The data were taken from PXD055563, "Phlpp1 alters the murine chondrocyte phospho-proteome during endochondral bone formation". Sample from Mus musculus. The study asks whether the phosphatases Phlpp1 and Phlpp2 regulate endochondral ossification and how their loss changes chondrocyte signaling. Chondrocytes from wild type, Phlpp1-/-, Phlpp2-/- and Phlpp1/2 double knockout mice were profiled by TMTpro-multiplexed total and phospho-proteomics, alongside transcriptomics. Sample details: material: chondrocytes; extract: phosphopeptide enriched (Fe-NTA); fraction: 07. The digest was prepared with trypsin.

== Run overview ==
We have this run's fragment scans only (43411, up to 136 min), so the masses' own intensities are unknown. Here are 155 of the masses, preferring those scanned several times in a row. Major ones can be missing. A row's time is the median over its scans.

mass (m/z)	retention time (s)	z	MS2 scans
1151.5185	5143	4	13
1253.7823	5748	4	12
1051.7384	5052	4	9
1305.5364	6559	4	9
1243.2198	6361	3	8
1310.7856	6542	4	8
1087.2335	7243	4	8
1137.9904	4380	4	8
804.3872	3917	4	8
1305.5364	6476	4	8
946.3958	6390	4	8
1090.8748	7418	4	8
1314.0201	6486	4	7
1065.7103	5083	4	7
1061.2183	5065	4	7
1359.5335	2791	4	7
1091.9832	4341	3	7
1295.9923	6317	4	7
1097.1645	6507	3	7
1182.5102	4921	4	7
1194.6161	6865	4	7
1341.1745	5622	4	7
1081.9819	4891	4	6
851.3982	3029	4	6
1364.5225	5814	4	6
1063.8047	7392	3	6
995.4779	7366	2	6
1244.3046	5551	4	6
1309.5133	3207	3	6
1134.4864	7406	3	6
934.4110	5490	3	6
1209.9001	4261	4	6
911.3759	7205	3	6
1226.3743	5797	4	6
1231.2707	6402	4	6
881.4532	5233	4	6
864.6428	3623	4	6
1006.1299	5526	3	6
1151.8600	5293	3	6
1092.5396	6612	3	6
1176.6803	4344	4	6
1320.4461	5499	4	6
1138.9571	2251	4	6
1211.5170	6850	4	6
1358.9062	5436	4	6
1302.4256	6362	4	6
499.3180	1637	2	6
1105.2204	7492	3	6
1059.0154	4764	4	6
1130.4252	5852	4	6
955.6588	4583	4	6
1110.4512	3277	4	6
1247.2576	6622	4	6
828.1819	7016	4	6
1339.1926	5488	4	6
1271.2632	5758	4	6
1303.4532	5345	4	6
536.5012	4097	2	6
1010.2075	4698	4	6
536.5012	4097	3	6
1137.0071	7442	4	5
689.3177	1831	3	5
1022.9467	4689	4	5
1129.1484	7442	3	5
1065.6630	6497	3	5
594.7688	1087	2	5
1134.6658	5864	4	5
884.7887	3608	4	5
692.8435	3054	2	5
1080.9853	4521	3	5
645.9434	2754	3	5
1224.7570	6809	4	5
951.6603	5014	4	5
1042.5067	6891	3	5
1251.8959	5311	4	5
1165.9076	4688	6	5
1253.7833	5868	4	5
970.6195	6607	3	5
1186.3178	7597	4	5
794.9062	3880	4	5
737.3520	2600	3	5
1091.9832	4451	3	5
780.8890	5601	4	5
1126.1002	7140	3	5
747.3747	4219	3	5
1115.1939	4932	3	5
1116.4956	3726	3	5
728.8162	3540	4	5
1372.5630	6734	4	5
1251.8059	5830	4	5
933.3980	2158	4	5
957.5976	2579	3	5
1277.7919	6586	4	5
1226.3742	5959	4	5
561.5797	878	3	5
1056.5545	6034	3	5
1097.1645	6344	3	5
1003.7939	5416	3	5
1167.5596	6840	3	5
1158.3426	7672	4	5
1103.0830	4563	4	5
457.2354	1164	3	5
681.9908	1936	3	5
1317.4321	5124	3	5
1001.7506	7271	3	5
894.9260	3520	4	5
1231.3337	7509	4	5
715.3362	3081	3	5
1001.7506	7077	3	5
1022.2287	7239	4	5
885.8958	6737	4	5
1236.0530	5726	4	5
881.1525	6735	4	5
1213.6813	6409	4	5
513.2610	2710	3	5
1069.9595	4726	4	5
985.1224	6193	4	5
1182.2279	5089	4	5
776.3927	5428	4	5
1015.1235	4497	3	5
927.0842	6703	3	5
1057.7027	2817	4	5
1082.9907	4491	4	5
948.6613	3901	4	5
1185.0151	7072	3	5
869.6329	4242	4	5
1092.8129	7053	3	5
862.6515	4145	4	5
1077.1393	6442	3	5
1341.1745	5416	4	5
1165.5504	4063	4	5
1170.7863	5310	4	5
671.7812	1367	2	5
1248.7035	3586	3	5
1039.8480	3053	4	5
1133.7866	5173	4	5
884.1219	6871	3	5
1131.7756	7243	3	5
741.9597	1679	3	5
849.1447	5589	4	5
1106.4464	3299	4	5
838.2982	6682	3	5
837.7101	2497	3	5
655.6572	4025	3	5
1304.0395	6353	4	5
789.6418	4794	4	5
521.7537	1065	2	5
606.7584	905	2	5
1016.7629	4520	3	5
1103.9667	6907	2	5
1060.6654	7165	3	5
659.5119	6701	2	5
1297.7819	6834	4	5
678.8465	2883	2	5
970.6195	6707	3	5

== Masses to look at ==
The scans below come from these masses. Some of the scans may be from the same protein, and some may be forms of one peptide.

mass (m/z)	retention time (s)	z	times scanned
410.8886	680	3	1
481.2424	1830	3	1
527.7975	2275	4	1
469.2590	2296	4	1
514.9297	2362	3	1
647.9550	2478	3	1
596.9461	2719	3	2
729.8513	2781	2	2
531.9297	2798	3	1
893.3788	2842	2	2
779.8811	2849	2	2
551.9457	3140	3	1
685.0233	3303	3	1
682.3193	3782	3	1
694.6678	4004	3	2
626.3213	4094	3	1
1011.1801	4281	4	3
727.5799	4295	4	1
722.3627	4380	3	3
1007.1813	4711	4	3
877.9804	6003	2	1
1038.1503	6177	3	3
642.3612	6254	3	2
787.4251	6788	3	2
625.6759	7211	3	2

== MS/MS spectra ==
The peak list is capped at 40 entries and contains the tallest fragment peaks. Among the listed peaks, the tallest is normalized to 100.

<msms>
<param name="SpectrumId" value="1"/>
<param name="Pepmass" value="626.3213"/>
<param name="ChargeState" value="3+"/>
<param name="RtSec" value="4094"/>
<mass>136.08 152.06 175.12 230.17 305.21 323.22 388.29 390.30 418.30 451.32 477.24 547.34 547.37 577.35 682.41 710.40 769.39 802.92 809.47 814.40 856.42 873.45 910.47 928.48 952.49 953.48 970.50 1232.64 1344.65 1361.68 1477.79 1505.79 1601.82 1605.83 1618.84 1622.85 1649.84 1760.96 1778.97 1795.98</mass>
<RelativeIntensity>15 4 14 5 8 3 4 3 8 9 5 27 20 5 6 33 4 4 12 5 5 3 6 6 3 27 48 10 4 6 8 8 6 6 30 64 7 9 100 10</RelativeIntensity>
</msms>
Candidates, best first:
  [+304.2071]-LEYVPSSAS[+79.9663]REVR [low, 40%]
  [+304.2071]-LEYVPS[+79.9663]SASREVR [very low, 30%]
  [+304.2071]-LEYVPSS[+79.9663]ASREVR [very low, 25%]
Too few site-determining ions to place the modification firmly.
From: Protein FAM83H (Fam83h, Q148V8)
Peak identities for the first candidate:
ion	m/z
y(9)-H3PO4	970.50
b(3)	710.40
b(2)	547.34
Imm-Y	136.08
y(1)	175.12
b(4)	809.47
y(11)-H3PO4	1232.64
b(11)-H3PO4	1505.79
b(1)	418.30
cleaved tag	305.21
y(12)-H3PO4	1361.68
a(3)	682.41
a(1)	390.30
y(8)-H3PO4	873.45

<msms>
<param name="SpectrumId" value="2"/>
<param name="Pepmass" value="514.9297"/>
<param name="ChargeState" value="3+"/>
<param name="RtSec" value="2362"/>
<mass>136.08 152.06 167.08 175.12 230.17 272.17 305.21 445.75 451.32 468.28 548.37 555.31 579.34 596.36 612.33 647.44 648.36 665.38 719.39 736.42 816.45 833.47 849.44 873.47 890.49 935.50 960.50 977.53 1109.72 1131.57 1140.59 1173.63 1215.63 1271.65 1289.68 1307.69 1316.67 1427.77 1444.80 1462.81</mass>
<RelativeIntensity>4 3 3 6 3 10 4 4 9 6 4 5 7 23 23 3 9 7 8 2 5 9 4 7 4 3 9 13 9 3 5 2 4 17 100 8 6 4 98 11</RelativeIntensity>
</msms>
Candidates, best first:
  [+304.2071]-YSGPAS[+79.9663]PARPR [very high, 99%]
From: ATPase family AAA domain-containing protein 2 (Atad2, G3X963)
Peak identities:
ion	m/z
b(3)	612.33
y(5)	596.36
y(10)-H3PO4	977.53
y(2)	272.17
y(8)-H3PO4	833.47
y(5)-NH3	579.34
y(6)-H3PO4	665.38
b(1)	468.28
y(1)	175.12
b(2)	555.31
b(6)-H3PO4	849.44
y(9)-H3PO4	890.49
cleaved tag	305.21
Imm-Y	136.08
y(9)-H3PO4 2+	445.75
y(7)-H3PO4	736.42
b(9)-H3PO4	1173.63

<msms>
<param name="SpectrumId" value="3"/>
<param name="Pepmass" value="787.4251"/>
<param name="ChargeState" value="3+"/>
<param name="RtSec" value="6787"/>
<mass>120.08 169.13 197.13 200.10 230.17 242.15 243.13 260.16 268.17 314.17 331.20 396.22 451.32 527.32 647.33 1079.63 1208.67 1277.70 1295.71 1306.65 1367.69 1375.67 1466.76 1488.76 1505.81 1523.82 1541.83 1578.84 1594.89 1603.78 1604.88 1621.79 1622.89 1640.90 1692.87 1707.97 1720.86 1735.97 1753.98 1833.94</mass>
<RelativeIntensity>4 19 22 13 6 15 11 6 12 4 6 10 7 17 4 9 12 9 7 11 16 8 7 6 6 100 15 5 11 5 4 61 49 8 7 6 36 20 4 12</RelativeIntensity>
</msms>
Candidates, best first:
  [+304.2071]-SGES[+79.9663]K[+304.2071]ESLDVIPVAQL [moderate, 80%]
  [+304.2071]-S[+79.9663]GESK[+304.2071]ESLDVIPVAQL [very low, 20%]
Too few site-determining ions to place the modification firmly.
From: Osteopontin (Spp1, P10923)
Peak identities for the first candidate:
ion	m/z
b(9)-H3PO4	1523.82
b(9)	1621.79
b(10)-H3PO4	1622.89
b(10)	1720.86
PV internal	197.13
b(11)-H3PO4	1735.97
PV-CO internal	169.13
y(5)	527.32
y(2)-H2O	242.15
AQ internal	200.10
b(6)-H3PO4	1208.67
PVA internal	268.17
b(11)	1833.94
b(6)	1306.65
y(2)-NH3	243.13
PVAQ internal	396.22
b(5)-H3PO4	1079.63
b(7)-H2O	1375.67
b(7)-H3PO4	1295.71
a(10)	1692.87
b(8)-H2O	1488.76
y(3)	331.20
y(2)	260.16
b(9)-H2O	1603.78
y(3)-NH3	314.17
b(4)-H3PO4	647.33

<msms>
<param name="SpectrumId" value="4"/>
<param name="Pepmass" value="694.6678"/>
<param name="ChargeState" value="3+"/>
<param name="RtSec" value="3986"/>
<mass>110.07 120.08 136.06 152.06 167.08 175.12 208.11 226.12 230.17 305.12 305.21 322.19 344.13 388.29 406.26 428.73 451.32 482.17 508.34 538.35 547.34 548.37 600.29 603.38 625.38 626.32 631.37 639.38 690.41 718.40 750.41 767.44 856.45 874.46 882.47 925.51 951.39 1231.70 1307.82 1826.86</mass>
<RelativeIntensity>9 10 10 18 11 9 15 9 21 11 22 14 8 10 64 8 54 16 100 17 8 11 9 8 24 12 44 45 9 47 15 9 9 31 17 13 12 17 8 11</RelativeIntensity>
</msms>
Candidates, best first:
  [+304.2071]-TPQSSS[+79.9663]PMDQMGK[+304.2071] [high, 85%]
  [+304.2071]-TPQSS[+79.9663]SPMDQMGK[+304.2071] [very low, 15%]
Too few site-determining ions to place the modification firmly.
From: AT-rich interactive domain-containing protein 1A (Arid1a, A2BH40)
Peak identities for the first candidate:
ion	m/z
y(2)	508.34
b(1)	406.26
y(1)	451.32
b(4)	718.40
y(3)	639.38
b(3)	631.37
b(6)-H3PO4	874.46
cleaved tag	305.21
y(5)	882.47
y(4)-NH3	750.41
y(4)	767.44
PQ internal	226.12
a(4)	690.41
PMD internal	344.13
a(3)	603.38

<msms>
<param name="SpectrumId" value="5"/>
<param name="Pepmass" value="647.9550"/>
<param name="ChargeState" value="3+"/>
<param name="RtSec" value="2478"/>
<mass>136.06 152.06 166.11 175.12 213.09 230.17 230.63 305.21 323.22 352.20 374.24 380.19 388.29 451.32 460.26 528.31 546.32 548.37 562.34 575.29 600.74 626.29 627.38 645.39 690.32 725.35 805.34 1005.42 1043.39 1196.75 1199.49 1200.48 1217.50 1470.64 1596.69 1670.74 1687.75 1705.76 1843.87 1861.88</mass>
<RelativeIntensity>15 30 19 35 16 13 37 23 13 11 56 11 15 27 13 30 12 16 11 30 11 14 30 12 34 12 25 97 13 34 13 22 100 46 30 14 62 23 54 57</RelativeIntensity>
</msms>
Candidates, best first:
  [+304.2071]-S[+79.9663]PGVPDAEDDDERR [very high, 99%]
From: Retrotransposon-derived protein PEG10 (Peg10, Q7TN75)
Peak identities:
ion	m/z
y(10)	1217.50
y(8)	1005.42
y(13)	1470.64
y(3) 2+	230.63
y(1)	175.12
y(5)	690.32
y(4)	575.29
b(4)-H3PO4	627.38
b(3)-H3PO4	528.31
y(6)	805.34
cleaved tag	305.21
y(10)-NH3	1200.48
y(2) 2+	166.11
PD internal	213.09
b(3)	626.29
y(3)	460.26
y(10)-H2O	1199.49
b(4)	725.35
y(10)-NH3 2+	600.74

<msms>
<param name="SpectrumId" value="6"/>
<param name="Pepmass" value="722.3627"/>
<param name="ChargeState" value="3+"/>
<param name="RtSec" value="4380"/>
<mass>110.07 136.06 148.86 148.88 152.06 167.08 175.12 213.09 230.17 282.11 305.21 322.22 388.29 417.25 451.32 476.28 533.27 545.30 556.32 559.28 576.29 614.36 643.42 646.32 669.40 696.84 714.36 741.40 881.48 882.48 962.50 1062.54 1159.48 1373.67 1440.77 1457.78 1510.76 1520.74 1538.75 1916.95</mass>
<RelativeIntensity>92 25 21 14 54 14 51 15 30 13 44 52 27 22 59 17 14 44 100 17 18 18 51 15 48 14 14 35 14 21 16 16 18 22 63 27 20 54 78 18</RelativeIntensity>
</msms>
Candidates, best first:
  [+304.2071]-IRS[+79.9663]PPSEASTQHLQVM [very low, 35%]
  another sequence or form [moderate, 65%]
From: Retrotransposon-derived protein PEG10 (Peg10, Q7TN75), if the peptide is right
Peak identities:
ion	m/z
Imm-H	110.07
b(11)	1538.75
b(11)-H3PO4	1440.77
b(11)-H2O	1520.74
b(3)-H3PO4 2+	322.22
b(3)-H3PO4	643.42
cleaved tag	305.21
b(3)	741.40
a(11)	1510.76
b(7) 2+	576.29
b(14)	1916.95
b(9)-H2O 2+	646.32
b(10)-H2O 2+	696.84

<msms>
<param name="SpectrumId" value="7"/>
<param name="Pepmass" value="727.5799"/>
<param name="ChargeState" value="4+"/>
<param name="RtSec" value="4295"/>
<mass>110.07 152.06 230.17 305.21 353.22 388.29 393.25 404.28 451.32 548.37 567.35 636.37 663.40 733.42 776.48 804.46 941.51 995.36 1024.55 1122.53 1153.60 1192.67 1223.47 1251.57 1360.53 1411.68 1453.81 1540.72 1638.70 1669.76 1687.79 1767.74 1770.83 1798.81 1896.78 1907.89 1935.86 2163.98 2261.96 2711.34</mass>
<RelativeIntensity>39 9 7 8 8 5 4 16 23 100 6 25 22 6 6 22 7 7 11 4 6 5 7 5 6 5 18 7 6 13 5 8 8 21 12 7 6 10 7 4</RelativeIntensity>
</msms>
Candidates, best first:
  [+304.2071]-VYS[+79.9663]PAHT[+79.9663]EEEEEEHLDPK[+304.2071] [very high, 99%]
From: AT-rich interactive domain-containing protein 1A (Arid1a, A2BH40)
Peak identities:
ion	m/z
y(2)	548.37
Imm-H	110.07
b(3)-H3PO4	636.37
y(1)	451.32
y(3)	663.40
b(5)-H3PO4	804.46
b(1)	404.28
b(13)-H3PO4	1896.78
y(12)-H3PO4	1770.83
b(12)-H3PO4	1767.74
cleaved tag	305.21
b(16)-H3PO4	2261.96
y(13)-H3PO4	1907.89
b(6)-H3PO4	941.51
b(11)-H3PO4	1638.70
y(4)	776.48
b(4)-H3PO4	733.42
b(2)	567.35
b(8)-H3PO4	1251.57
y(11)	1687.79
b(7)-H3PO4	1122.53

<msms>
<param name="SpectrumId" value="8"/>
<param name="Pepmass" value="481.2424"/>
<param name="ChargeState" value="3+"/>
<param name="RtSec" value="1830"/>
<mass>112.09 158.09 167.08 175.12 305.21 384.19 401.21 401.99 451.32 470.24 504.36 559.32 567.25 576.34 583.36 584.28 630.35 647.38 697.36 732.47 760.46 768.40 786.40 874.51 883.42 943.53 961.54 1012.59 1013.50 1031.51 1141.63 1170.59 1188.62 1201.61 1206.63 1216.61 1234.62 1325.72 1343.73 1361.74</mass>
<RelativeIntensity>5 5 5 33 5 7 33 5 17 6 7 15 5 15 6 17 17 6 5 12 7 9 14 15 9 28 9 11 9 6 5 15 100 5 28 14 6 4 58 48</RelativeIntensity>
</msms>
Candidates, best first:
  [+304.2071]-RDAINS[+79.9663]PER [very high, 99%]
From: Lysine-specific demethylase 5B (Kdm5b, Q80Y84)
Peak identities:
ion	m/z
y(1)	175.12
y(3)	401.21
b(6)-H3PO4	943.53
y(5)-H3PO4	584.28
b(3)-NH3	630.35
b(2)-NH3	559.32
b(5)	874.51
b(2)	576.34
a(4)	732.47
y(7)-H3PO4	768.40
y(8)-H3PO4	883.42
b(4)	760.46
y(3)-NH3	384.19
b(3)	647.38
y(4)-H3PO4	470.24
y(1)-NH3	158.09
y(6)-H3PO4	697.36
cleaved tag	305.21
Imm-R-NH3	112.09

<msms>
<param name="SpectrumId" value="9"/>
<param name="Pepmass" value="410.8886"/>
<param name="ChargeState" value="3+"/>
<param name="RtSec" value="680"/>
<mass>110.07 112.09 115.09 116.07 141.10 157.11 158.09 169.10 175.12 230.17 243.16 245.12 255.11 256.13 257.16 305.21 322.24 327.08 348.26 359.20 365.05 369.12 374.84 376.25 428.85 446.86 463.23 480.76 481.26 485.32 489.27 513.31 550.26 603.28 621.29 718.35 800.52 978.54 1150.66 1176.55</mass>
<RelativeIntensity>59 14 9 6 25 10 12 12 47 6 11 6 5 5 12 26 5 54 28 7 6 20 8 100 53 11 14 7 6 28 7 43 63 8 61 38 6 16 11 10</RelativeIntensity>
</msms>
Candidates, best first:
  [+304.2071]-AHPASGGSSR [very high, 99%]
From: Phosphopentomutase (Pgm2, Q7TSV4)
Peak identities:
ion	m/z
b(1)	376.25
y(6)	550.26
y(7)	621.29
Imm-H	110.07
y(1)	175.12
b(2)	513.31
y(8)	718.35
a(1)	348.26
a(2)	485.32
cleaved tag	305.21
PA-CO internal	141.10
y(5)	463.23
Imm-R-NH3	112.09
PA internal	169.10
y(1)-NH3	158.09
b(2) 2+	257.16
y(1)-H2O	157.11
y(7)-H2O	603.28
y(2)-NH3	245.12
PAS internal	256.13

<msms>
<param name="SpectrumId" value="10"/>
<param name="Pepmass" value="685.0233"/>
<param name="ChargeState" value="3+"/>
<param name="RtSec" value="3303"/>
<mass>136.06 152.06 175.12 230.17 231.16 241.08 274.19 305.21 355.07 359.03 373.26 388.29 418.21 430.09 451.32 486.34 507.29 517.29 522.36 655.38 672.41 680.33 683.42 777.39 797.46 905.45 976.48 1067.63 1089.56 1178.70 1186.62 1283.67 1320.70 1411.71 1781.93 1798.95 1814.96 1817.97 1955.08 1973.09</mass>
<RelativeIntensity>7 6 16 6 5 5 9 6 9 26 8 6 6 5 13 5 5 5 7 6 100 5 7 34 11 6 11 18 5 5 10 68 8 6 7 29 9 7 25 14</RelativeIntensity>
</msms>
Candidates, best first:
  [+304.2071]-RQT[+79.9663]PPLAQPSASPYR [very high, 99%]
From: ATP-dependent RNA helicase DHX33 (Dhx33, Q80VY9)
Peak identities:
ion	m/z
b(3)-H3PO4	672.41
y(12)	1283.67
y(7)	777.39
y(1)	175.12
y(9)	976.48
y(11)	1186.62
y(8)	905.45
cleaved tag	305.21
y(3)-NH3	418.21
b(8)-H3PO4	1178.70
y(10)	1089.56
b(1) 2+	231.16
y(6)	680.33
PPLAQ internal	507.29

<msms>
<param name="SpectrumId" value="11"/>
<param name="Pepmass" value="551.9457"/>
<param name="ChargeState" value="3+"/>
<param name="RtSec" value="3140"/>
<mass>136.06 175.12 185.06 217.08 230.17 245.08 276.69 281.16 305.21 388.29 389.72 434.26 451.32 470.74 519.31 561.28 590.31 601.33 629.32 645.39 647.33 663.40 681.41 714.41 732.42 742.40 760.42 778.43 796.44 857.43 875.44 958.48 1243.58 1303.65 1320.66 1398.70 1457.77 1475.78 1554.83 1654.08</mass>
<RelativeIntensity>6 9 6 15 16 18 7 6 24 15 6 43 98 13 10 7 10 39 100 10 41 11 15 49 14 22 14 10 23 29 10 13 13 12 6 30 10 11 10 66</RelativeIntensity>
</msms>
Candidates, best first:
  [+304.2071]-ESS[+79.9663]GIDETK[+304.2071] [moderate, 70%]
  [+304.2071]-ES[+79.9663]SGIDETK[+304.2071] [very low, 30%]
Too few site-determining ions to place the modification firmly.
From: E3 ubiquitin-protein ligase RBBP6 (Rbbp6, P97868)
Peak identities for the first candidate:
ion	m/z
y(1)	451.32
b(1)	434.26
b(4)-H3PO4	647.33
cleaved tag	305.21
y(4)	796.44
y(3)	681.41
b(5)-H3PO4	760.42
y(3)-H2O	663.40
b(3)-H3PO4	590.31
b(6)-H3PO4	875.44
y(4)-H2O	778.43
y(2) 2+	276.69
y(4)-H2O 2+	389.72

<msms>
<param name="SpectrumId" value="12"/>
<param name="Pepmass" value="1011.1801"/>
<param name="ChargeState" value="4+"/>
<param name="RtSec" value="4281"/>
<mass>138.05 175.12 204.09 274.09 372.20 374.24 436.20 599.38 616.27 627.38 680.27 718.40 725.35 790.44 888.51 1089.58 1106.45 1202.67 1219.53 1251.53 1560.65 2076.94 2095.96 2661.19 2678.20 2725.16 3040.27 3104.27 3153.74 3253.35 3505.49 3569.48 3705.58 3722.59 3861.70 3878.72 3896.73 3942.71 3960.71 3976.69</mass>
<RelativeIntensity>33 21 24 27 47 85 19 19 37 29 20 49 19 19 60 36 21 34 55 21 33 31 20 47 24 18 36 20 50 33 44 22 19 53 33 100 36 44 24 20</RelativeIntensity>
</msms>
Candidates, best first:
  [+304.2071]-S[+79.9663]PGVPDAEDDDERRHDELPEDINNFDEDM[+15.9949]NR [low, 60%]
  another sequence or form [low, 40%]
From: Retrotransposon-derived protein PEG10 (Peg10, Q7TN75), if the peptide is right
Peak identities:
ion	m/z
y(10)-CH4SO	1219.53
b(21)-H3PO4	2661.19
y(3)-CH4SO	372.20
y(5)-CH4SO	616.27
y(13)-CH4SO	1560.65
y(27)-CH4SO	3253.35
b(4)-H3PO4	627.38
y(27) 3+	1106.45
y(1)	175.12
y(5)	680.27
b(4)	725.35
y(3)	436.20

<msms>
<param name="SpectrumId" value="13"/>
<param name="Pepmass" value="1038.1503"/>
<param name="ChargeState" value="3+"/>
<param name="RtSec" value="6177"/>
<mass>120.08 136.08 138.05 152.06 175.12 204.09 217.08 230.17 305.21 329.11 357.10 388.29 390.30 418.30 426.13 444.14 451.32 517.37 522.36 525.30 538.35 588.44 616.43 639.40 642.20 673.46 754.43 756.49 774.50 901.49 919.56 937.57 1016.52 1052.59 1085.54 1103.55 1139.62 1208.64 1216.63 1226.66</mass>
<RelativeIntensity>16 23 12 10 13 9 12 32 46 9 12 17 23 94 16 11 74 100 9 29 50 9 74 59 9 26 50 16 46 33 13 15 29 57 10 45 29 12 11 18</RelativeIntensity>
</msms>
Candidates, best first:
  [+304.2071]-LVVGTYDSSN[+0.9840]GS[+79.9663]DSELSDFDTSK[+304.2071] [high, 90%]
From: Coiled-coil domain-containing protein 8 homolog (Ccdc8, D3YZV8)
Peak identities:
ion	m/z
b(2)	517.37
b(1)	418.30
y(1)	451.32
b(3)	616.43
y(3)	639.40
b(7)	1052.59
y(2)	538.35
y(4)	754.43
cleaved tag	305.21
b(5)	774.50
y(7)	1103.55
y(5)	901.49
y(6)	1016.52
b(8)	1139.62
b(4)	673.46
Imm-Y	136.08
a(1)	390.30
b(9)	1226.66
Imm-F	120.08
b(5)-H2O	756.49
b(6)	937.57
b(6)-H2O	919.56
SE internal	217.08
b(9)-H2O	1208.64
y(8)	1216.63
y(7)-H2O	1085.54
a(3)	588.44

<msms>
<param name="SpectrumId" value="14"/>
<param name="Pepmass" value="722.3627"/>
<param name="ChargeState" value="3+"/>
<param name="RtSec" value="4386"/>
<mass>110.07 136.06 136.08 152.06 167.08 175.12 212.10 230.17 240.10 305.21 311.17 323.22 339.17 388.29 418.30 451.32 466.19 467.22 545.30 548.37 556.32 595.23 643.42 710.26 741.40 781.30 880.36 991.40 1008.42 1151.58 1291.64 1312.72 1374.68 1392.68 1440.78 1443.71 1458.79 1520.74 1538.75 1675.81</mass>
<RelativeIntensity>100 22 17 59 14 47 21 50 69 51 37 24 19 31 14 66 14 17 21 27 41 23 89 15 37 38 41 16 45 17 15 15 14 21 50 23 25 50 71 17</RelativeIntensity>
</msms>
Candidates, best first:
  [+304.2071]-IRS[+79.9663]PPSEASTQHLQVM [low, 50%]
  another sequence or form [low, 50%]
From: Retrotransposon-derived protein PEG10 (Peg10, Q7TN75), if the peptide is right
Peak identities:
ion	m/z
Imm-H	110.07
b(3)-H3PO4	643.42
b(11)	1538.75
cleaved tag	305.21
b(11)-H2O	1520.74
b(11)-H3PO4	1440.78
b(3)	741.40
b(10)-H2O	1392.68
b(7)	1151.58
b(12)	1675.81
b(9)-H2O	1291.64
b(10)-H3PO4	1312.72
b(1)	418.30

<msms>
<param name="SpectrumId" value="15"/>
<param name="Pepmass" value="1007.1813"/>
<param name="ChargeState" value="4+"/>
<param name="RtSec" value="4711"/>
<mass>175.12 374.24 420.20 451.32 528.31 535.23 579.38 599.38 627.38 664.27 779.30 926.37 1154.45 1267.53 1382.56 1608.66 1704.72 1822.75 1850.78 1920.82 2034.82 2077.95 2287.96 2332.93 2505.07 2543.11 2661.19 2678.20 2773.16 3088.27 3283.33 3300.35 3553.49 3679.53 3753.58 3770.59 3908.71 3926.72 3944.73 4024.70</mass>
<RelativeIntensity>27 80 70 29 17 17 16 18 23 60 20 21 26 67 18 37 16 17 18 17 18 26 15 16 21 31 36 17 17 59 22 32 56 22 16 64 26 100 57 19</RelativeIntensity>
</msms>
Candidates, best first:
  [+304.2071]-S[+79.9663]PGVPDAEDDDERRHDELPEDINNFDEDMNR [high, 90%]
From: Retrotransposon-derived protein PEG10 (Peg10, Q7TN75)
Peak identities:
ion	m/z
y(3)	420.20
y(10)	1267.53
y(5)	664.27
y(13)	1608.66
b(21)-H3PO4	2661.19
y(1)	175.12
y(9)	1154.45
b(16)-H3PO4	2077.95
b(4)-H3PO4	627.38
y(27)-H2O	3283.33
y(7)	926.37
y(6)	779.30
y(11)	1382.56
y(15)	1850.78
y(4)	535.23
b(3)-H3PO4	528.31
y(14)-NH3	1704.72
b(30)-H3PO4	3753.58

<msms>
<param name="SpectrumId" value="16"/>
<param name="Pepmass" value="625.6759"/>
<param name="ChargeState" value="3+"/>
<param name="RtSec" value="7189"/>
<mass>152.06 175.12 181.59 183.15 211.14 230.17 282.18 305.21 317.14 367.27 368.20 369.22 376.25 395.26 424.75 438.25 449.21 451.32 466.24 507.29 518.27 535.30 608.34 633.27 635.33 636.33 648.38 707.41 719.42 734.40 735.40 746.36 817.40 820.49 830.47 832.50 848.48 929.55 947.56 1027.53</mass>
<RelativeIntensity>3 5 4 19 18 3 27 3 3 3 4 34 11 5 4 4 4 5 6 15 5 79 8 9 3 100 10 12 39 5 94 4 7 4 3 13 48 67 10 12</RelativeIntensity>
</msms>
Candidates, best first:
  [+304.2071]-AMEVLPLALPS[+79.9663]PPR [very high, 99%]
From: a variant or close relative of ATPase family AAA domain-containing protein 2 (Atad2, G3X963)
Peak identities:
ion	m/z
b(3)	636.33
b(4)	735.40
y(5)-H3PO4	535.30
y(9)-H3PO4	929.55
b(5)	848.48
y(7)-H3PO4	719.42
y(3)	369.22
PLA internal	282.18
LP-CO internal	183.15
LP internal	211.14
b(2)	507.29
y(8)-H3PO4	832.50
a(4)	707.41
y(9)	1027.53
b(1)	376.25
y(6)-H3PO4	648.38
y(5)	633.27
a(3)	608.34
y(7)	817.40
LPLA internal	395.26
y(1)	175.12
a(5)	820.49
y(4)-H3PO4	438.25
y(6)	746.36
y(5) 2+	317.14
b(5)-H2O	830.47
cleaved tag	305.21

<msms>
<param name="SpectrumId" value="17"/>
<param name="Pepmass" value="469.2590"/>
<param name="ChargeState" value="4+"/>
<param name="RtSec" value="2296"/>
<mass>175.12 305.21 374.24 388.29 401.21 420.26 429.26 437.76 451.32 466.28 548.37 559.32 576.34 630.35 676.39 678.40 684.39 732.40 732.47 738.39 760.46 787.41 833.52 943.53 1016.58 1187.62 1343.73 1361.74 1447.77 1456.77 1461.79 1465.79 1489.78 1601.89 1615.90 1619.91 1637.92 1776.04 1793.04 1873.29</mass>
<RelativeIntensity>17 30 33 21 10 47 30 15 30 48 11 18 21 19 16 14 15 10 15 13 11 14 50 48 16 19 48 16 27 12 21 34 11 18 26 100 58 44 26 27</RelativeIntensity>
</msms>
Against scan 8, this peptide measures about 432.30 Da heavier. Recurring here: that scan's b(2) and b(4). Moved by the same mass: that scan's y(3) to 833.52 (y(4) here).
Candidates, best first:
  [+304.2071]-RDAINS[+79.9663]PERK[+304.2071] [very high, 99%]
From: Lysine-specific demethylase 5B (Kdm5b, Q80Y84)
Peak identities:
ion	m/z
y(4)	833.52
b(6)-H3PO4	943.53
cleaved tag	305.21
y(1)	451.32
b(2)	576.34
b(3)-NH3	630.35
b(2)-NH3	559.32
y(6)-H3PO4	1016.58
b(5) 2+	437.76
a(4)	732.47
b(4)	760.46

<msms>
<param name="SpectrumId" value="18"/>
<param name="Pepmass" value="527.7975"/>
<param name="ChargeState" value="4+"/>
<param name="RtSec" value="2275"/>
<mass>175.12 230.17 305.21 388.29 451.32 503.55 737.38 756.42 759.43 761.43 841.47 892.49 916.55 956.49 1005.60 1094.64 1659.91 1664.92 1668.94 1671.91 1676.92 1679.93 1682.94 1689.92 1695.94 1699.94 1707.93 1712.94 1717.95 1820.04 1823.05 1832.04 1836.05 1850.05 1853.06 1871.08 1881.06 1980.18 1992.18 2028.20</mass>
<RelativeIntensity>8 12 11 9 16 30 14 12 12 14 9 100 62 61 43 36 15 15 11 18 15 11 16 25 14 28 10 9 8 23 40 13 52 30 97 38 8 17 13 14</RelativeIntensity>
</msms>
Candidates, best first:
  [+304.2071]-K[+304.2071]SNSS[+79.9663]PPRDK[+304.2071] [low, 40%]
  [+304.2071]-K[+304.2071]SNS[+79.9663]SPPRDK[+304.2071] [very low, 10%]
  [+304.2071]-K[+304.2071]S[+79.9663]NSSPPRDK[+304.2071] [very low, 5%]
  another sequence or form [low, 45%]
Too few site-determining ions to place the modification firmly.
From: E3 ubiquitin-protein ligase RBBP6 (Rbbp6, P97868), if the peptide is right
Peak identities for the first candidate:
ion	m/z
y(5)	916.55
b(5)-H3PO4	1094.64
y(1)	451.32
cleaved tag	305.21

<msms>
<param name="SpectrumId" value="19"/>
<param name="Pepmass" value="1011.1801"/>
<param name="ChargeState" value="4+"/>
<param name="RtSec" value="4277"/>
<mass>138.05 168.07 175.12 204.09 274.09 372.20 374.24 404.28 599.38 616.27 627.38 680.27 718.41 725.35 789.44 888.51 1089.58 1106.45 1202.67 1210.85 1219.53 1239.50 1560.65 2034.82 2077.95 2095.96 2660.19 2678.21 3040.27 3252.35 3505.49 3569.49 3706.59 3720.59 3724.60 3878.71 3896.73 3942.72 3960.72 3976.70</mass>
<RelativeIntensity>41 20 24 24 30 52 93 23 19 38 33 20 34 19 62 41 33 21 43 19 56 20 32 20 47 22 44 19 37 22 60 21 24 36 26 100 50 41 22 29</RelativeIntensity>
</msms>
Candidates, best first:
  [+304.2071]-S[+79.9663]PGVPDAEDDDERRHDELPEDINNFDEDM[+15.9949]NR [low, 60%]
  another sequence or form [low, 40%]
From: Retrotransposon-derived protein PEG10 (Peg10, Q7TN75), if the peptide is right
Peak identities:
ion	m/z
y(10)-CH4SO	1219.53
y(3)-CH4SO	372.20
b(16)-H3PO4	2077.95
y(5)-CH4SO	616.27
b(4)-H3PO4	627.38
y(13)-CH4SO	1560.65
y(1)	175.12
y(27) 3+	1106.45
y(5)	680.27
b(4)	725.35

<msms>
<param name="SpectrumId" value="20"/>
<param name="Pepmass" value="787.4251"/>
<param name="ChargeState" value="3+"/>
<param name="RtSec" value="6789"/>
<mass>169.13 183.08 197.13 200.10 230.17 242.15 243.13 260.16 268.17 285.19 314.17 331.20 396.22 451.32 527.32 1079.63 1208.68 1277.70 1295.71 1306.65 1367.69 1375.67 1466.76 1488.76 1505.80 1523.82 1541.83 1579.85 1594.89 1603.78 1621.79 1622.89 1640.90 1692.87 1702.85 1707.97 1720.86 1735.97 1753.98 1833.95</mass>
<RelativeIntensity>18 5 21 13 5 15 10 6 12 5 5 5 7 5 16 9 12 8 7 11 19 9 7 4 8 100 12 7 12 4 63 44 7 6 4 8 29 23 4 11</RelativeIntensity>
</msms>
Candidates, best first:
  [+304.2071]-SGES[+79.9663]K[+304.2071]ESLDVIPVAQL [moderate, 75%]
  [+304.2071]-S[+79.9663]GESK[+304.2071]ESLDVIPVAQL [very low, 20%]
Too few site-determining ions to place the modification firmly.
From: Osteopontin (Spp1, P10923)
Peak identities for the first candidate:
ion	m/z
b(9)-H3PO4	1523.82
b(9)	1621.79
b(10)-H3PO4	1622.89
b(10)	1720.86
b(11)-H3PO4	1735.97
PV internal	197.13
PV-CO internal	169.13
y(5)	527.32
y(2)-H2O	242.15
AQ internal	200.10
PVA internal	268.17
b(6)-H3PO4	1208.68
b(11)	1833.95
b(6)	1306.65
y(2)-NH3	243.13
b(5)-H3PO4	1079.63
b(7)-H2O	1375.67
b(7)-H3PO4	1295.71
PVAQ internal	396.22
a(10)	1692.87
y(2)	260.16
y(3)	331.20
y(3)-NH3	314.17
b(9)-H2O	1603.78
b(8)-H2O	1488.76
b(10)-H2O	1702.85

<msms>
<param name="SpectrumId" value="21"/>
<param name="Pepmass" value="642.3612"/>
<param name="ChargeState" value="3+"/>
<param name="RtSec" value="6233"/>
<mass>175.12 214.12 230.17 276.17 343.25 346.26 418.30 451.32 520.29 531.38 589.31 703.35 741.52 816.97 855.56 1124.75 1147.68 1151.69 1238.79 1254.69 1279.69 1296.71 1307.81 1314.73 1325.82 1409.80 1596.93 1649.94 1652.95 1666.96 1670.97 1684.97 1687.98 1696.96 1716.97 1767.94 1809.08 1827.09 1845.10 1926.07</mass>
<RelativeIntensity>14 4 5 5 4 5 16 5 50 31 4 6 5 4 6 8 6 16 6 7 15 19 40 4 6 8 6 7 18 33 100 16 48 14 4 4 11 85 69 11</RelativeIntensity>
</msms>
Candidates, best first:
  [+304.2071]-LLPLNIRNS[+79.9663]PFTR [very high, 99%]
From: E3 ubiquitin-protein ligase RBBP6 (Rbbp6, P97868)
Peak identities:
ion	m/z
y(4)	520.29
b(9)-H3PO4	1307.81
b(2)	531.38
y(11)-H3PO4	1296.71
b(1)	418.30
y(1)	175.12
y(12)-H3PO4	1409.80
b(7)	1124.75
b(5)	855.56
y(6)-H3PO4	703.35
b(8)	1238.79
y(2)	276.17
b(4)	741.52
y(5)-H3PO4	589.31

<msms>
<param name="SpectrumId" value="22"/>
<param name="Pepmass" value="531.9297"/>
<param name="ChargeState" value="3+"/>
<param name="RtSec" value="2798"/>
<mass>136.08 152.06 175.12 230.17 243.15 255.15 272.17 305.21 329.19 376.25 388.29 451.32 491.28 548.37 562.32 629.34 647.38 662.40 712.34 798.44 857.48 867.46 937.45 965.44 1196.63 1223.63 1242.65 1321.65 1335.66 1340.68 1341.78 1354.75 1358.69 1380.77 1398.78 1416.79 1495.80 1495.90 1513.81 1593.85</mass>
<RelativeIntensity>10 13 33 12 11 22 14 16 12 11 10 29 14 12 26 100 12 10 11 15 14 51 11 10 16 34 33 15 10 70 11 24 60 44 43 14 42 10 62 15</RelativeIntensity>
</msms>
Candidates, best first:
  [+304.2071]-SYSRS[+79.9663]PPYPR [high, 85%]
  another sequence or form [very low, 15%]
From: E3 ubiquitin-protein ligase RBBP6 (Rbbp6, P97868)
Peak identities:
ion	m/z
y(5)	629.34
b(5)-H3PO4	867.46
y(1)	175.12
y(2)-NH3	255.15
cleaved tag	305.21
b(4)	798.44
y(2)	272.17
a(5)	937.45
Imm-Y	136.08
b(5)	965.44

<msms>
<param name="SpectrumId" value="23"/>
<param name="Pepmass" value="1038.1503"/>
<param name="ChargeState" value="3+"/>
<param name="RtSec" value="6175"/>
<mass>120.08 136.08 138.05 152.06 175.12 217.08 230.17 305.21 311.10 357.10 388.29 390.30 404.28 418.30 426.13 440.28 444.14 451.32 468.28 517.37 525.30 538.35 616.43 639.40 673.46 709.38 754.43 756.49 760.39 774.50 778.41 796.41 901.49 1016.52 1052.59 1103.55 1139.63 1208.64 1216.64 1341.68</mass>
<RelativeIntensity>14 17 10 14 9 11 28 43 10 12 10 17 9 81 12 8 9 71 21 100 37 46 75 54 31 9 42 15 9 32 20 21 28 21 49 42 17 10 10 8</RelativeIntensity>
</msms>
Same precursor as scan 13 and at about the same time. Shared peaks include scan 13's y(1), y(2), y(3), y(4), y(5), y(6), y(7) and y(8).
Candidates, best first:
  [+304.2071]-LVVGTYDSSN[+0.9840]GS[+79.9663]DSELSDFDTSK[+304.2071] [high, 90%]
From: Coiled-coil domain-containing protein 8 homolog (Ccdc8, D3YZV8)
Peak identities:
ion	m/z
b(2)	517.37
b(1)	418.30
b(3)	616.43
y(1)	451.32
y(3)	639.40
b(7)	1052.59
y(2)	538.35
cleaved tag	305.21
y(7)	1103.55
y(4)	754.43
b(5)	774.50
b(4)	673.46
y(5)	901.49
y(6)	1016.52
Imm-Y	136.08
a(1)	390.30
b(8)	1139.63
b(5)-H2O	756.49
Imm-F	120.08
SE internal	217.08
y(8)	1216.64
b(9)-H2O	1208.64
b(10)	1341.68

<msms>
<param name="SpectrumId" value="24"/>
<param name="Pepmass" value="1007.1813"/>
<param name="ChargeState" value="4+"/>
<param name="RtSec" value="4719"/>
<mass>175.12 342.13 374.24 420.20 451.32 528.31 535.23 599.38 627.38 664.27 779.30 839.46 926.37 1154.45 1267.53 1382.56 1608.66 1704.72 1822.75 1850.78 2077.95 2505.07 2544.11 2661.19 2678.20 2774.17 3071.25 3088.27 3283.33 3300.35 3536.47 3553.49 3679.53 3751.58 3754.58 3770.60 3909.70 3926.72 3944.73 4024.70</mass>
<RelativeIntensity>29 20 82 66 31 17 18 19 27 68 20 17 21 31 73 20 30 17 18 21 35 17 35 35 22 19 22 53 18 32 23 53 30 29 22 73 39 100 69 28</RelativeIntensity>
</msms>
The same precursor as scan 15 and at about the same time. Shared peaks include that scan's y(5), y(6), y(7), y(9), y(10), y(11), y(13) and y(15).
Candidates, best first:
  [+304.2071]-S[+79.9663]PGVPDAEDDDERRHDELPEDINNFDEDMNR [very high, 99%]
From: Retrotransposon-derived protein PEG10 (Peg10, Q7TN75)
Peak identities:
ion	m/z
y(10)	1267.53
y(5)	664.27
y(3)	420.20
b(21)-H3PO4	2661.19
b(16)-H3PO4	2077.95
y(20)	2544.11
y(9)	1154.45
y(13)	1608.66
y(1)	175.12
b(4)-H3PO4	627.38
y(30)-H2O	3536.47
y(25)-H2O	3071.25
y(7)	926.37
y(15)	1850.78
y(11)	1382.56
PED internal	342.13
y(6)	779.30
y(22)	2774.17
y(4)	535.23
y(27)-H2O	3283.33
b(6)-H3PO4	839.46
b(3)-H3PO4	528.31
y(14)-NH3	1704.72

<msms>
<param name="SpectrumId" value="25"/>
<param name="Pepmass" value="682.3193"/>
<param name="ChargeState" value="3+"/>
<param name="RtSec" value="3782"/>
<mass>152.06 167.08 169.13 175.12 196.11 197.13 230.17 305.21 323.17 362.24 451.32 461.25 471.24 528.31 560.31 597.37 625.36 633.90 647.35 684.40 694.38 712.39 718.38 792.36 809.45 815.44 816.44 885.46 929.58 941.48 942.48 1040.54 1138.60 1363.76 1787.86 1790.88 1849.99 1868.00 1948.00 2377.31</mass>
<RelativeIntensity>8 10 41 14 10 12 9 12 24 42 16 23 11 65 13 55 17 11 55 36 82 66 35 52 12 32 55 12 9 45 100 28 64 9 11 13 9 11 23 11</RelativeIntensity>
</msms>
Candidates, best first:
  [+304.2071]-GPS[+79.9663]PSPVGS[+79.9663]PASVAQSR [very high, 98%]
From: AT-rich interactive domain-containing protein 1A (Arid1a, A2BH40)
Peak identities:
ion	m/z
b(5)-H3PO4	712.39
b(3)-H3PO4	528.31
y(6)	647.35
b(5)-H2O	792.36
y(10)-H3PO4	941.48
b(1)	362.24
PV-CO internal	169.13
y(7)	718.38
y(8)	815.44
y(11)-H3PO4	1040.54
y(4)	461.25
b(4)-H3PO4	625.36
y(1)	175.12
y(5)	560.31
b(6)-H3PO4	809.45
PV internal	197.13
cleaved tag	305.21
y(10)-H3PO4 2+	471.24

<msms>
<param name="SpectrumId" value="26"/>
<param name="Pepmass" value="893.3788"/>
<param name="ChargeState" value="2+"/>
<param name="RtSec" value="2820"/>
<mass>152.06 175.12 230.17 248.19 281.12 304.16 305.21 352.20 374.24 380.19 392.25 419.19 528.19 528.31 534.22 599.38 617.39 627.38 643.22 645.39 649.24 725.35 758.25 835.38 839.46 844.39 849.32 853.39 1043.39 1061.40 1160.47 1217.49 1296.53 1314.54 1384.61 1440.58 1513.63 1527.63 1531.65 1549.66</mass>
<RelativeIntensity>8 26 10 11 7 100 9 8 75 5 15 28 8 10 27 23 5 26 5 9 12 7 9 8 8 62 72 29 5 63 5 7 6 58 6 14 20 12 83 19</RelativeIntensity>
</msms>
Compared with scan 5, the neutral mass is about 156.10 Da lighter. Shared peaks include that scan's b(4) and y(1). Shifted by that mass: scan 5's y(3) to 304.16 (y(2) here), y(4) to 419.19 (y(3) here), y(5) to 534.22 (y(4) here), y(6) to 649.24 (y(5) here), y(8) to 849.32 (y(7) here).
Candidates, best first:
  [+304.2071]-S[+79.9663]PGVPDAEDDDER [very high, 99%]
From: Retrotransposon-derived protein PEG10 (Peg10, Q7TN75)
Peak identities:
ion	m/z
y(2)	304.16
y(7)	849.32
y(9)	1061.40
p-H3PO4 2+	844.39
y(12)	1314.54
y(3)	419.19
y(4)	534.22
y(1)	175.12
b(4)-H3PO4	627.38
y(5)	649.24
b(3)-H3PO4	528.31
cleaved tag	305.21
b(6)-H3PO4	839.46
PDAED internal	528.19
b(4)	725.35
y(11)	1217.49
b(11)-H3PO4	1384.61
y(12)-H2O	1296.53
PDAEDD internal	643.22
y(10)	1160.47
y(9)-H2O	1043.39

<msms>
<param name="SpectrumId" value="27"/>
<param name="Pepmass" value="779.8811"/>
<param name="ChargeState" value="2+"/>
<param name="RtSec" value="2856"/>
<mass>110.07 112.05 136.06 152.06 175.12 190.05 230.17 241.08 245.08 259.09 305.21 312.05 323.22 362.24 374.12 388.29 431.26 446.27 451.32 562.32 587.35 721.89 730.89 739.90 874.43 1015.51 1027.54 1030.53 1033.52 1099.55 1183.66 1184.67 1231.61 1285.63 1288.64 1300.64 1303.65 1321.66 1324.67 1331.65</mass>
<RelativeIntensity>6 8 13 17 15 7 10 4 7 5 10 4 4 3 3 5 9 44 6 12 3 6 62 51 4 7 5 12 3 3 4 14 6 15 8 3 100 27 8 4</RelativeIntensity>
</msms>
Candidates, best first:
  [+304.2071]-GS[+79.9663]GVNAAGDGTIR [high, 90%]
From: Protein-glutamine gamma-glutamyltransferase K (Tgm1, Q9JLF6)
Peak identities:
ion	m/z
p-H3PO4 2+	730.89
y(4)	446.27
y(1)	175.12
y(11)	1030.53
cleaved tag	305.21
b(2)-H3PO4	431.26
b(9)-H3PO4	1015.51
y(9)	874.43
y(12)-H3PO4	1099.55
b(4)-H3PO4	587.35
b(1)	362.24

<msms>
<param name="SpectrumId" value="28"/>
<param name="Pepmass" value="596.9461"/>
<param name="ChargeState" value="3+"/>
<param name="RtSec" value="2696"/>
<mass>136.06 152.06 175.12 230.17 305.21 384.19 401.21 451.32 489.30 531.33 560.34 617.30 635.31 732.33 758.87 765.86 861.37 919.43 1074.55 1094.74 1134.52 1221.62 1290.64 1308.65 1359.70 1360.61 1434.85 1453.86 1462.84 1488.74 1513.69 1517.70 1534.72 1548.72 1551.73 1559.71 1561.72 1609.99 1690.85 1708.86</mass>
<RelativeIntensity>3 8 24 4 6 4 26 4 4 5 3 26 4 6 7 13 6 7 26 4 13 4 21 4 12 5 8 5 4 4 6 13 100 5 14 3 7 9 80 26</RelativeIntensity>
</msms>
Candidates, best first:
  [+304.2071]-PSANREDFS[+79.9663]PER [very high, 99%]
From: E3 ubiquitin-protein ligase RBBP6 (Rbbp6, P97868)
Peak identities:
ion	m/z
b(7)	1074.55
y(3)	401.21
y(5)-H3PO4	617.30
y(1)	175.12
b(9)-H3PO4	1290.64
b(11)-H3PO4 2+	758.87
y(6)-H3PO4	732.33
y(7)-H3PO4	861.37
cleaved tag	305.21
y(3)-NH3	384.19
b(2)	489.30
b(8)	1221.62
b(3)	560.34

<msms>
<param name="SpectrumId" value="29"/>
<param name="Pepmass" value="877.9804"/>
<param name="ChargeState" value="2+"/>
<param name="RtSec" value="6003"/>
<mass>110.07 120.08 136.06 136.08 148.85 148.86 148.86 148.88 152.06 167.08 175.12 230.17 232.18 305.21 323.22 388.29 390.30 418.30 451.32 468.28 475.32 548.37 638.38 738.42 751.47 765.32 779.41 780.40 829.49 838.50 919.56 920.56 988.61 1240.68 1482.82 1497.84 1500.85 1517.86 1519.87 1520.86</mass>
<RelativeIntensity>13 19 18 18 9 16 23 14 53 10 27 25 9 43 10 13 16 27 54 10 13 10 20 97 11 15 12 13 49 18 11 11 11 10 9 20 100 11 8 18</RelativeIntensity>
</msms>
Candidates, best first:
  [+304.2071]-LGYLVS[+79.9663]PPQQIR [very high, 99%]
From: E3 ubiquitin-protein ligase RBBP6 (Rbbp6, P97868)
Peak identities:
ion	m/z
y(6)	738.42
cleaved tag	305.21
y(1)	175.12
b(1)	418.30
b(3)	638.38
Imm-Y	136.08
a(1)	390.30
b(2)	475.32
b(4)	751.47
b(6)-H3PO4 iso1	920.56
b(6)-H3PO4	919.56

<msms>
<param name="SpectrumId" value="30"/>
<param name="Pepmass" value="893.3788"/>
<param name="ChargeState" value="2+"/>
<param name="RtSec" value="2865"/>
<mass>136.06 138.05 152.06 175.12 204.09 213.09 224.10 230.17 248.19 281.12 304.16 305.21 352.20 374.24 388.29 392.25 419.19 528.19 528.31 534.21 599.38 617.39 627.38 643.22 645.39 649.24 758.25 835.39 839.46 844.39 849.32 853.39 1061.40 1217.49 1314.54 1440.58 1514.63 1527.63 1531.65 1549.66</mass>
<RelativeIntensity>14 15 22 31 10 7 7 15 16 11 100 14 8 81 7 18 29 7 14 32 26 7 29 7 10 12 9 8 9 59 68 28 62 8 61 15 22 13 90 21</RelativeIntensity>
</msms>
The same precursor as scan 26. The peaks in common include scan 26's y(2), y(3), y(4), y(5), y(7), y(9), y(11) and y(12).
Candidates, best first:
  [+304.2071]-S[+79.9663]PGVPDAEDDDER [very high, 99%]
From: Retrotransposon-derived protein PEG10 (Peg10, Q7TN75)
Peak identities:
ion	m/z
y(2)	304.16
y(7)	849.32
y(9)	1061.40
y(12)	1314.54
p-H3PO4 2+	844.39
y(4)	534.21
y(1)	175.12
b(4)-H3PO4	627.38
y(3)	419.19
cleaved tag	305.21
b(3)-H3PO4	528.31
y(5)	649.24
b(6)-H3PO4	839.46
y(11)	1217.49
PDAEDD internal	643.22
PDAED internal	528.19
PD internal	213.09

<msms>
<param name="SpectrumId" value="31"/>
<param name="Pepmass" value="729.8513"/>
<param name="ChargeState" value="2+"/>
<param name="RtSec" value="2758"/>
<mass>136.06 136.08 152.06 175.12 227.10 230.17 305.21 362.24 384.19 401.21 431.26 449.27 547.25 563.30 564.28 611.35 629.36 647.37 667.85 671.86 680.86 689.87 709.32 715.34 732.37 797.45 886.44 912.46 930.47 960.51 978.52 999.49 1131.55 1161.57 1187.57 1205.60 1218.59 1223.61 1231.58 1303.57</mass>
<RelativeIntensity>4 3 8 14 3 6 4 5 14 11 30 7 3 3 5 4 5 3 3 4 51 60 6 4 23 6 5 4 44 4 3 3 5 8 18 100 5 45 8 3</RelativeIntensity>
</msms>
Candidates, best first:
  [+304.2071]-GS[+79.9663]PTPAYPER [very high, 98%]
From: Protein FAM83H (Fam83h, Q148V8)
Peak identities:
ion	m/z
p-H3PO4 2+	680.86
y(8)	930.47
b(2)-H3PO4	431.26
y(6)	732.37
y(3)-NH3	384.19
y(1)	175.12
y(3)	401.21
b(4)-H2O	709.32
b(6)-H3PO4	797.45
b(1)	362.24
b(4)-H3PO4	629.36
y(4)	564.28
b(7)-H3PO4	960.51
cleaved tag	305.21
y(8)-H2O	912.46
y(6)-NH3	715.34
PE internal	227.10
y(9)-H3PO4	999.49
y(4)-NH3	547.25
Imm-Y	136.08

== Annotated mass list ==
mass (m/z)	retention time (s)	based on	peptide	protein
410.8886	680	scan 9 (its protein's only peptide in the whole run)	[+304.2071]-AHPASGGSSR	Pgm2 (rests on one peptide)
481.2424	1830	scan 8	[+304.2071]-RDAINS[+79.9663]PER	Kdm5b
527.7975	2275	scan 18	[+304.2071]-K[+304.2071]SNSS[+79.9663]PPRDK[+304.2071] (only a guess)	Rbbp6, if the peptide is right
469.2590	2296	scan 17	[+304.2071]-RDAINS[+79.9663]PERK[+304.2071]	Kdm5b
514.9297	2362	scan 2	[+304.2071]-YSGPAS[+79.9663]PARPR	Atad2
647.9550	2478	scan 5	[+304.2071]-S[+79.9663]PGVPDAEDDDERR	Peg10
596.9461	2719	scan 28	[+304.2071]-PSANREDFS[+79.9663]PER	Rbbp6
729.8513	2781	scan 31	[+304.2071]-GS[+79.9663]PTPAYPER	Fam83h
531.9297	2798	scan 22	[+304.2071]-SYSRS[+79.9663]PPYPR	Rbbp6
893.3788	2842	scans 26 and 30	[+304.2071]-S[+79.9663]PGVPDAEDDDER	Peg10
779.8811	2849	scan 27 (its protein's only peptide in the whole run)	[+304.2071]-GS[+79.9663]GVNAAGDGTIR	Tgm1 (rests on one peptide)
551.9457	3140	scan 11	[+304.2071]-ESS[+79.9663]GIDETK[+304.2071] (site uncertain)	Rbbp6
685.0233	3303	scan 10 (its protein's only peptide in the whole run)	[+304.2071]-RQT[+79.9663]PPLAQPSASPYR	Dhx33 (rests on one peptide)
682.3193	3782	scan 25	[+304.2071]-GPS[+79.9663]PSPVGS[+79.9663]PASVAQSR	Arid1a
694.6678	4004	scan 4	[+304.2071]-TPQSSS[+79.9663]PMDQMGK[+304.2071] (site uncertain)	Arid1a
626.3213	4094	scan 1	[+304.2071]-LEYVPSSAS[+79.9663]REVR (site uncertain)	Fam83h
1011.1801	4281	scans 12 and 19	[+304.2071]-S[+79.9663]PGVPDAEDDDERRHDELPEDINNFDEDM[+15.9949]NR (uncertain)	Peg10, if the peptide is right
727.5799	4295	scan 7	[+304.2071]-VYS[+79.9663]PAHT[+79.9663]EEEEEEHLDPK[+304.2071]	Arid1a
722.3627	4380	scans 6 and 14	[+304.2071]-IRS[+79.9663]PPSEASTQHLQVM (uncertain)	Peg10, if the peptide is right
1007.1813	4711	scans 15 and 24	[+304.2071]-S[+79.9663]PGVPDAEDDDERRHDELPEDINNFDEDMNR	Peg10
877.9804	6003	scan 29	[+304.2071]-LGYLVS[+79.9663]PPQQIR	Rbbp6
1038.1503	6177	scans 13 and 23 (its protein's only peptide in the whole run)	[+304.2071]-LVVGTYDSSN[+0.9840]GS[+79.9663]DSELSDFDTSK[+304.2071]	Ccdc8 (rests on one peptide)
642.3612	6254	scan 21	[+304.2071]-LLPLNIRNS[+79.9663]PFTR	Rbbp6
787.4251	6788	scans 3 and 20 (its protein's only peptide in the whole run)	[+304.2071]-SGES[+79.9663]K[+304.2071]ESLDVIPVAQL (site uncertain)	Spp1 (rests on one peptide)
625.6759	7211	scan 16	[+304.2071]-AMEVLPLALPS[+79.9663]PPR	a variant or close relative of Atad2

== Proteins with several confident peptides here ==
- Scans 1 and 31: 2 peptides of Protein FAM83H (Fam83h, Q148V8). These scans cover residues 507-519 and 870-879 of its 1209 residues.
- Scans 2 and 16: 2 peptides of ATPase family AAA domain-containing protein 2 (Atad2, G3X963) or of its close relatives.
- Scans 4, 7 and 25: 3 peptides of AT-rich interactive domain-containing protein 1A (Arid1a, A2BH40). These scans cover residues 379-391, 695-711 and 1754-1771 of its 2283 residues.
- Scans 5, 15, 24, 26 and 30: 3 peptides of Retrotransposon-derived protein PEG10 (Peg10, Q7TN75). These scans cover residues 30-60 of its 958 residues. Scans 6, 12, 14 and 19 may belong here too.
- Scans 8 and 17: 2 peptides of Lysine-specific demethylase 5B (Kdm5b, Q80Y84). These scans cover residues 1400-1409 of its 1544 residues.
- Scans 11, 21, 22, 28 and 29: 5 peptides of E3 ubiquitin-protein ligase RBBP6 (Rbbp6, P97868). These scans cover residues 512-523, 727-736, 854-878 and 963-971 of its 1790 residues. Scan 18 may belong here too.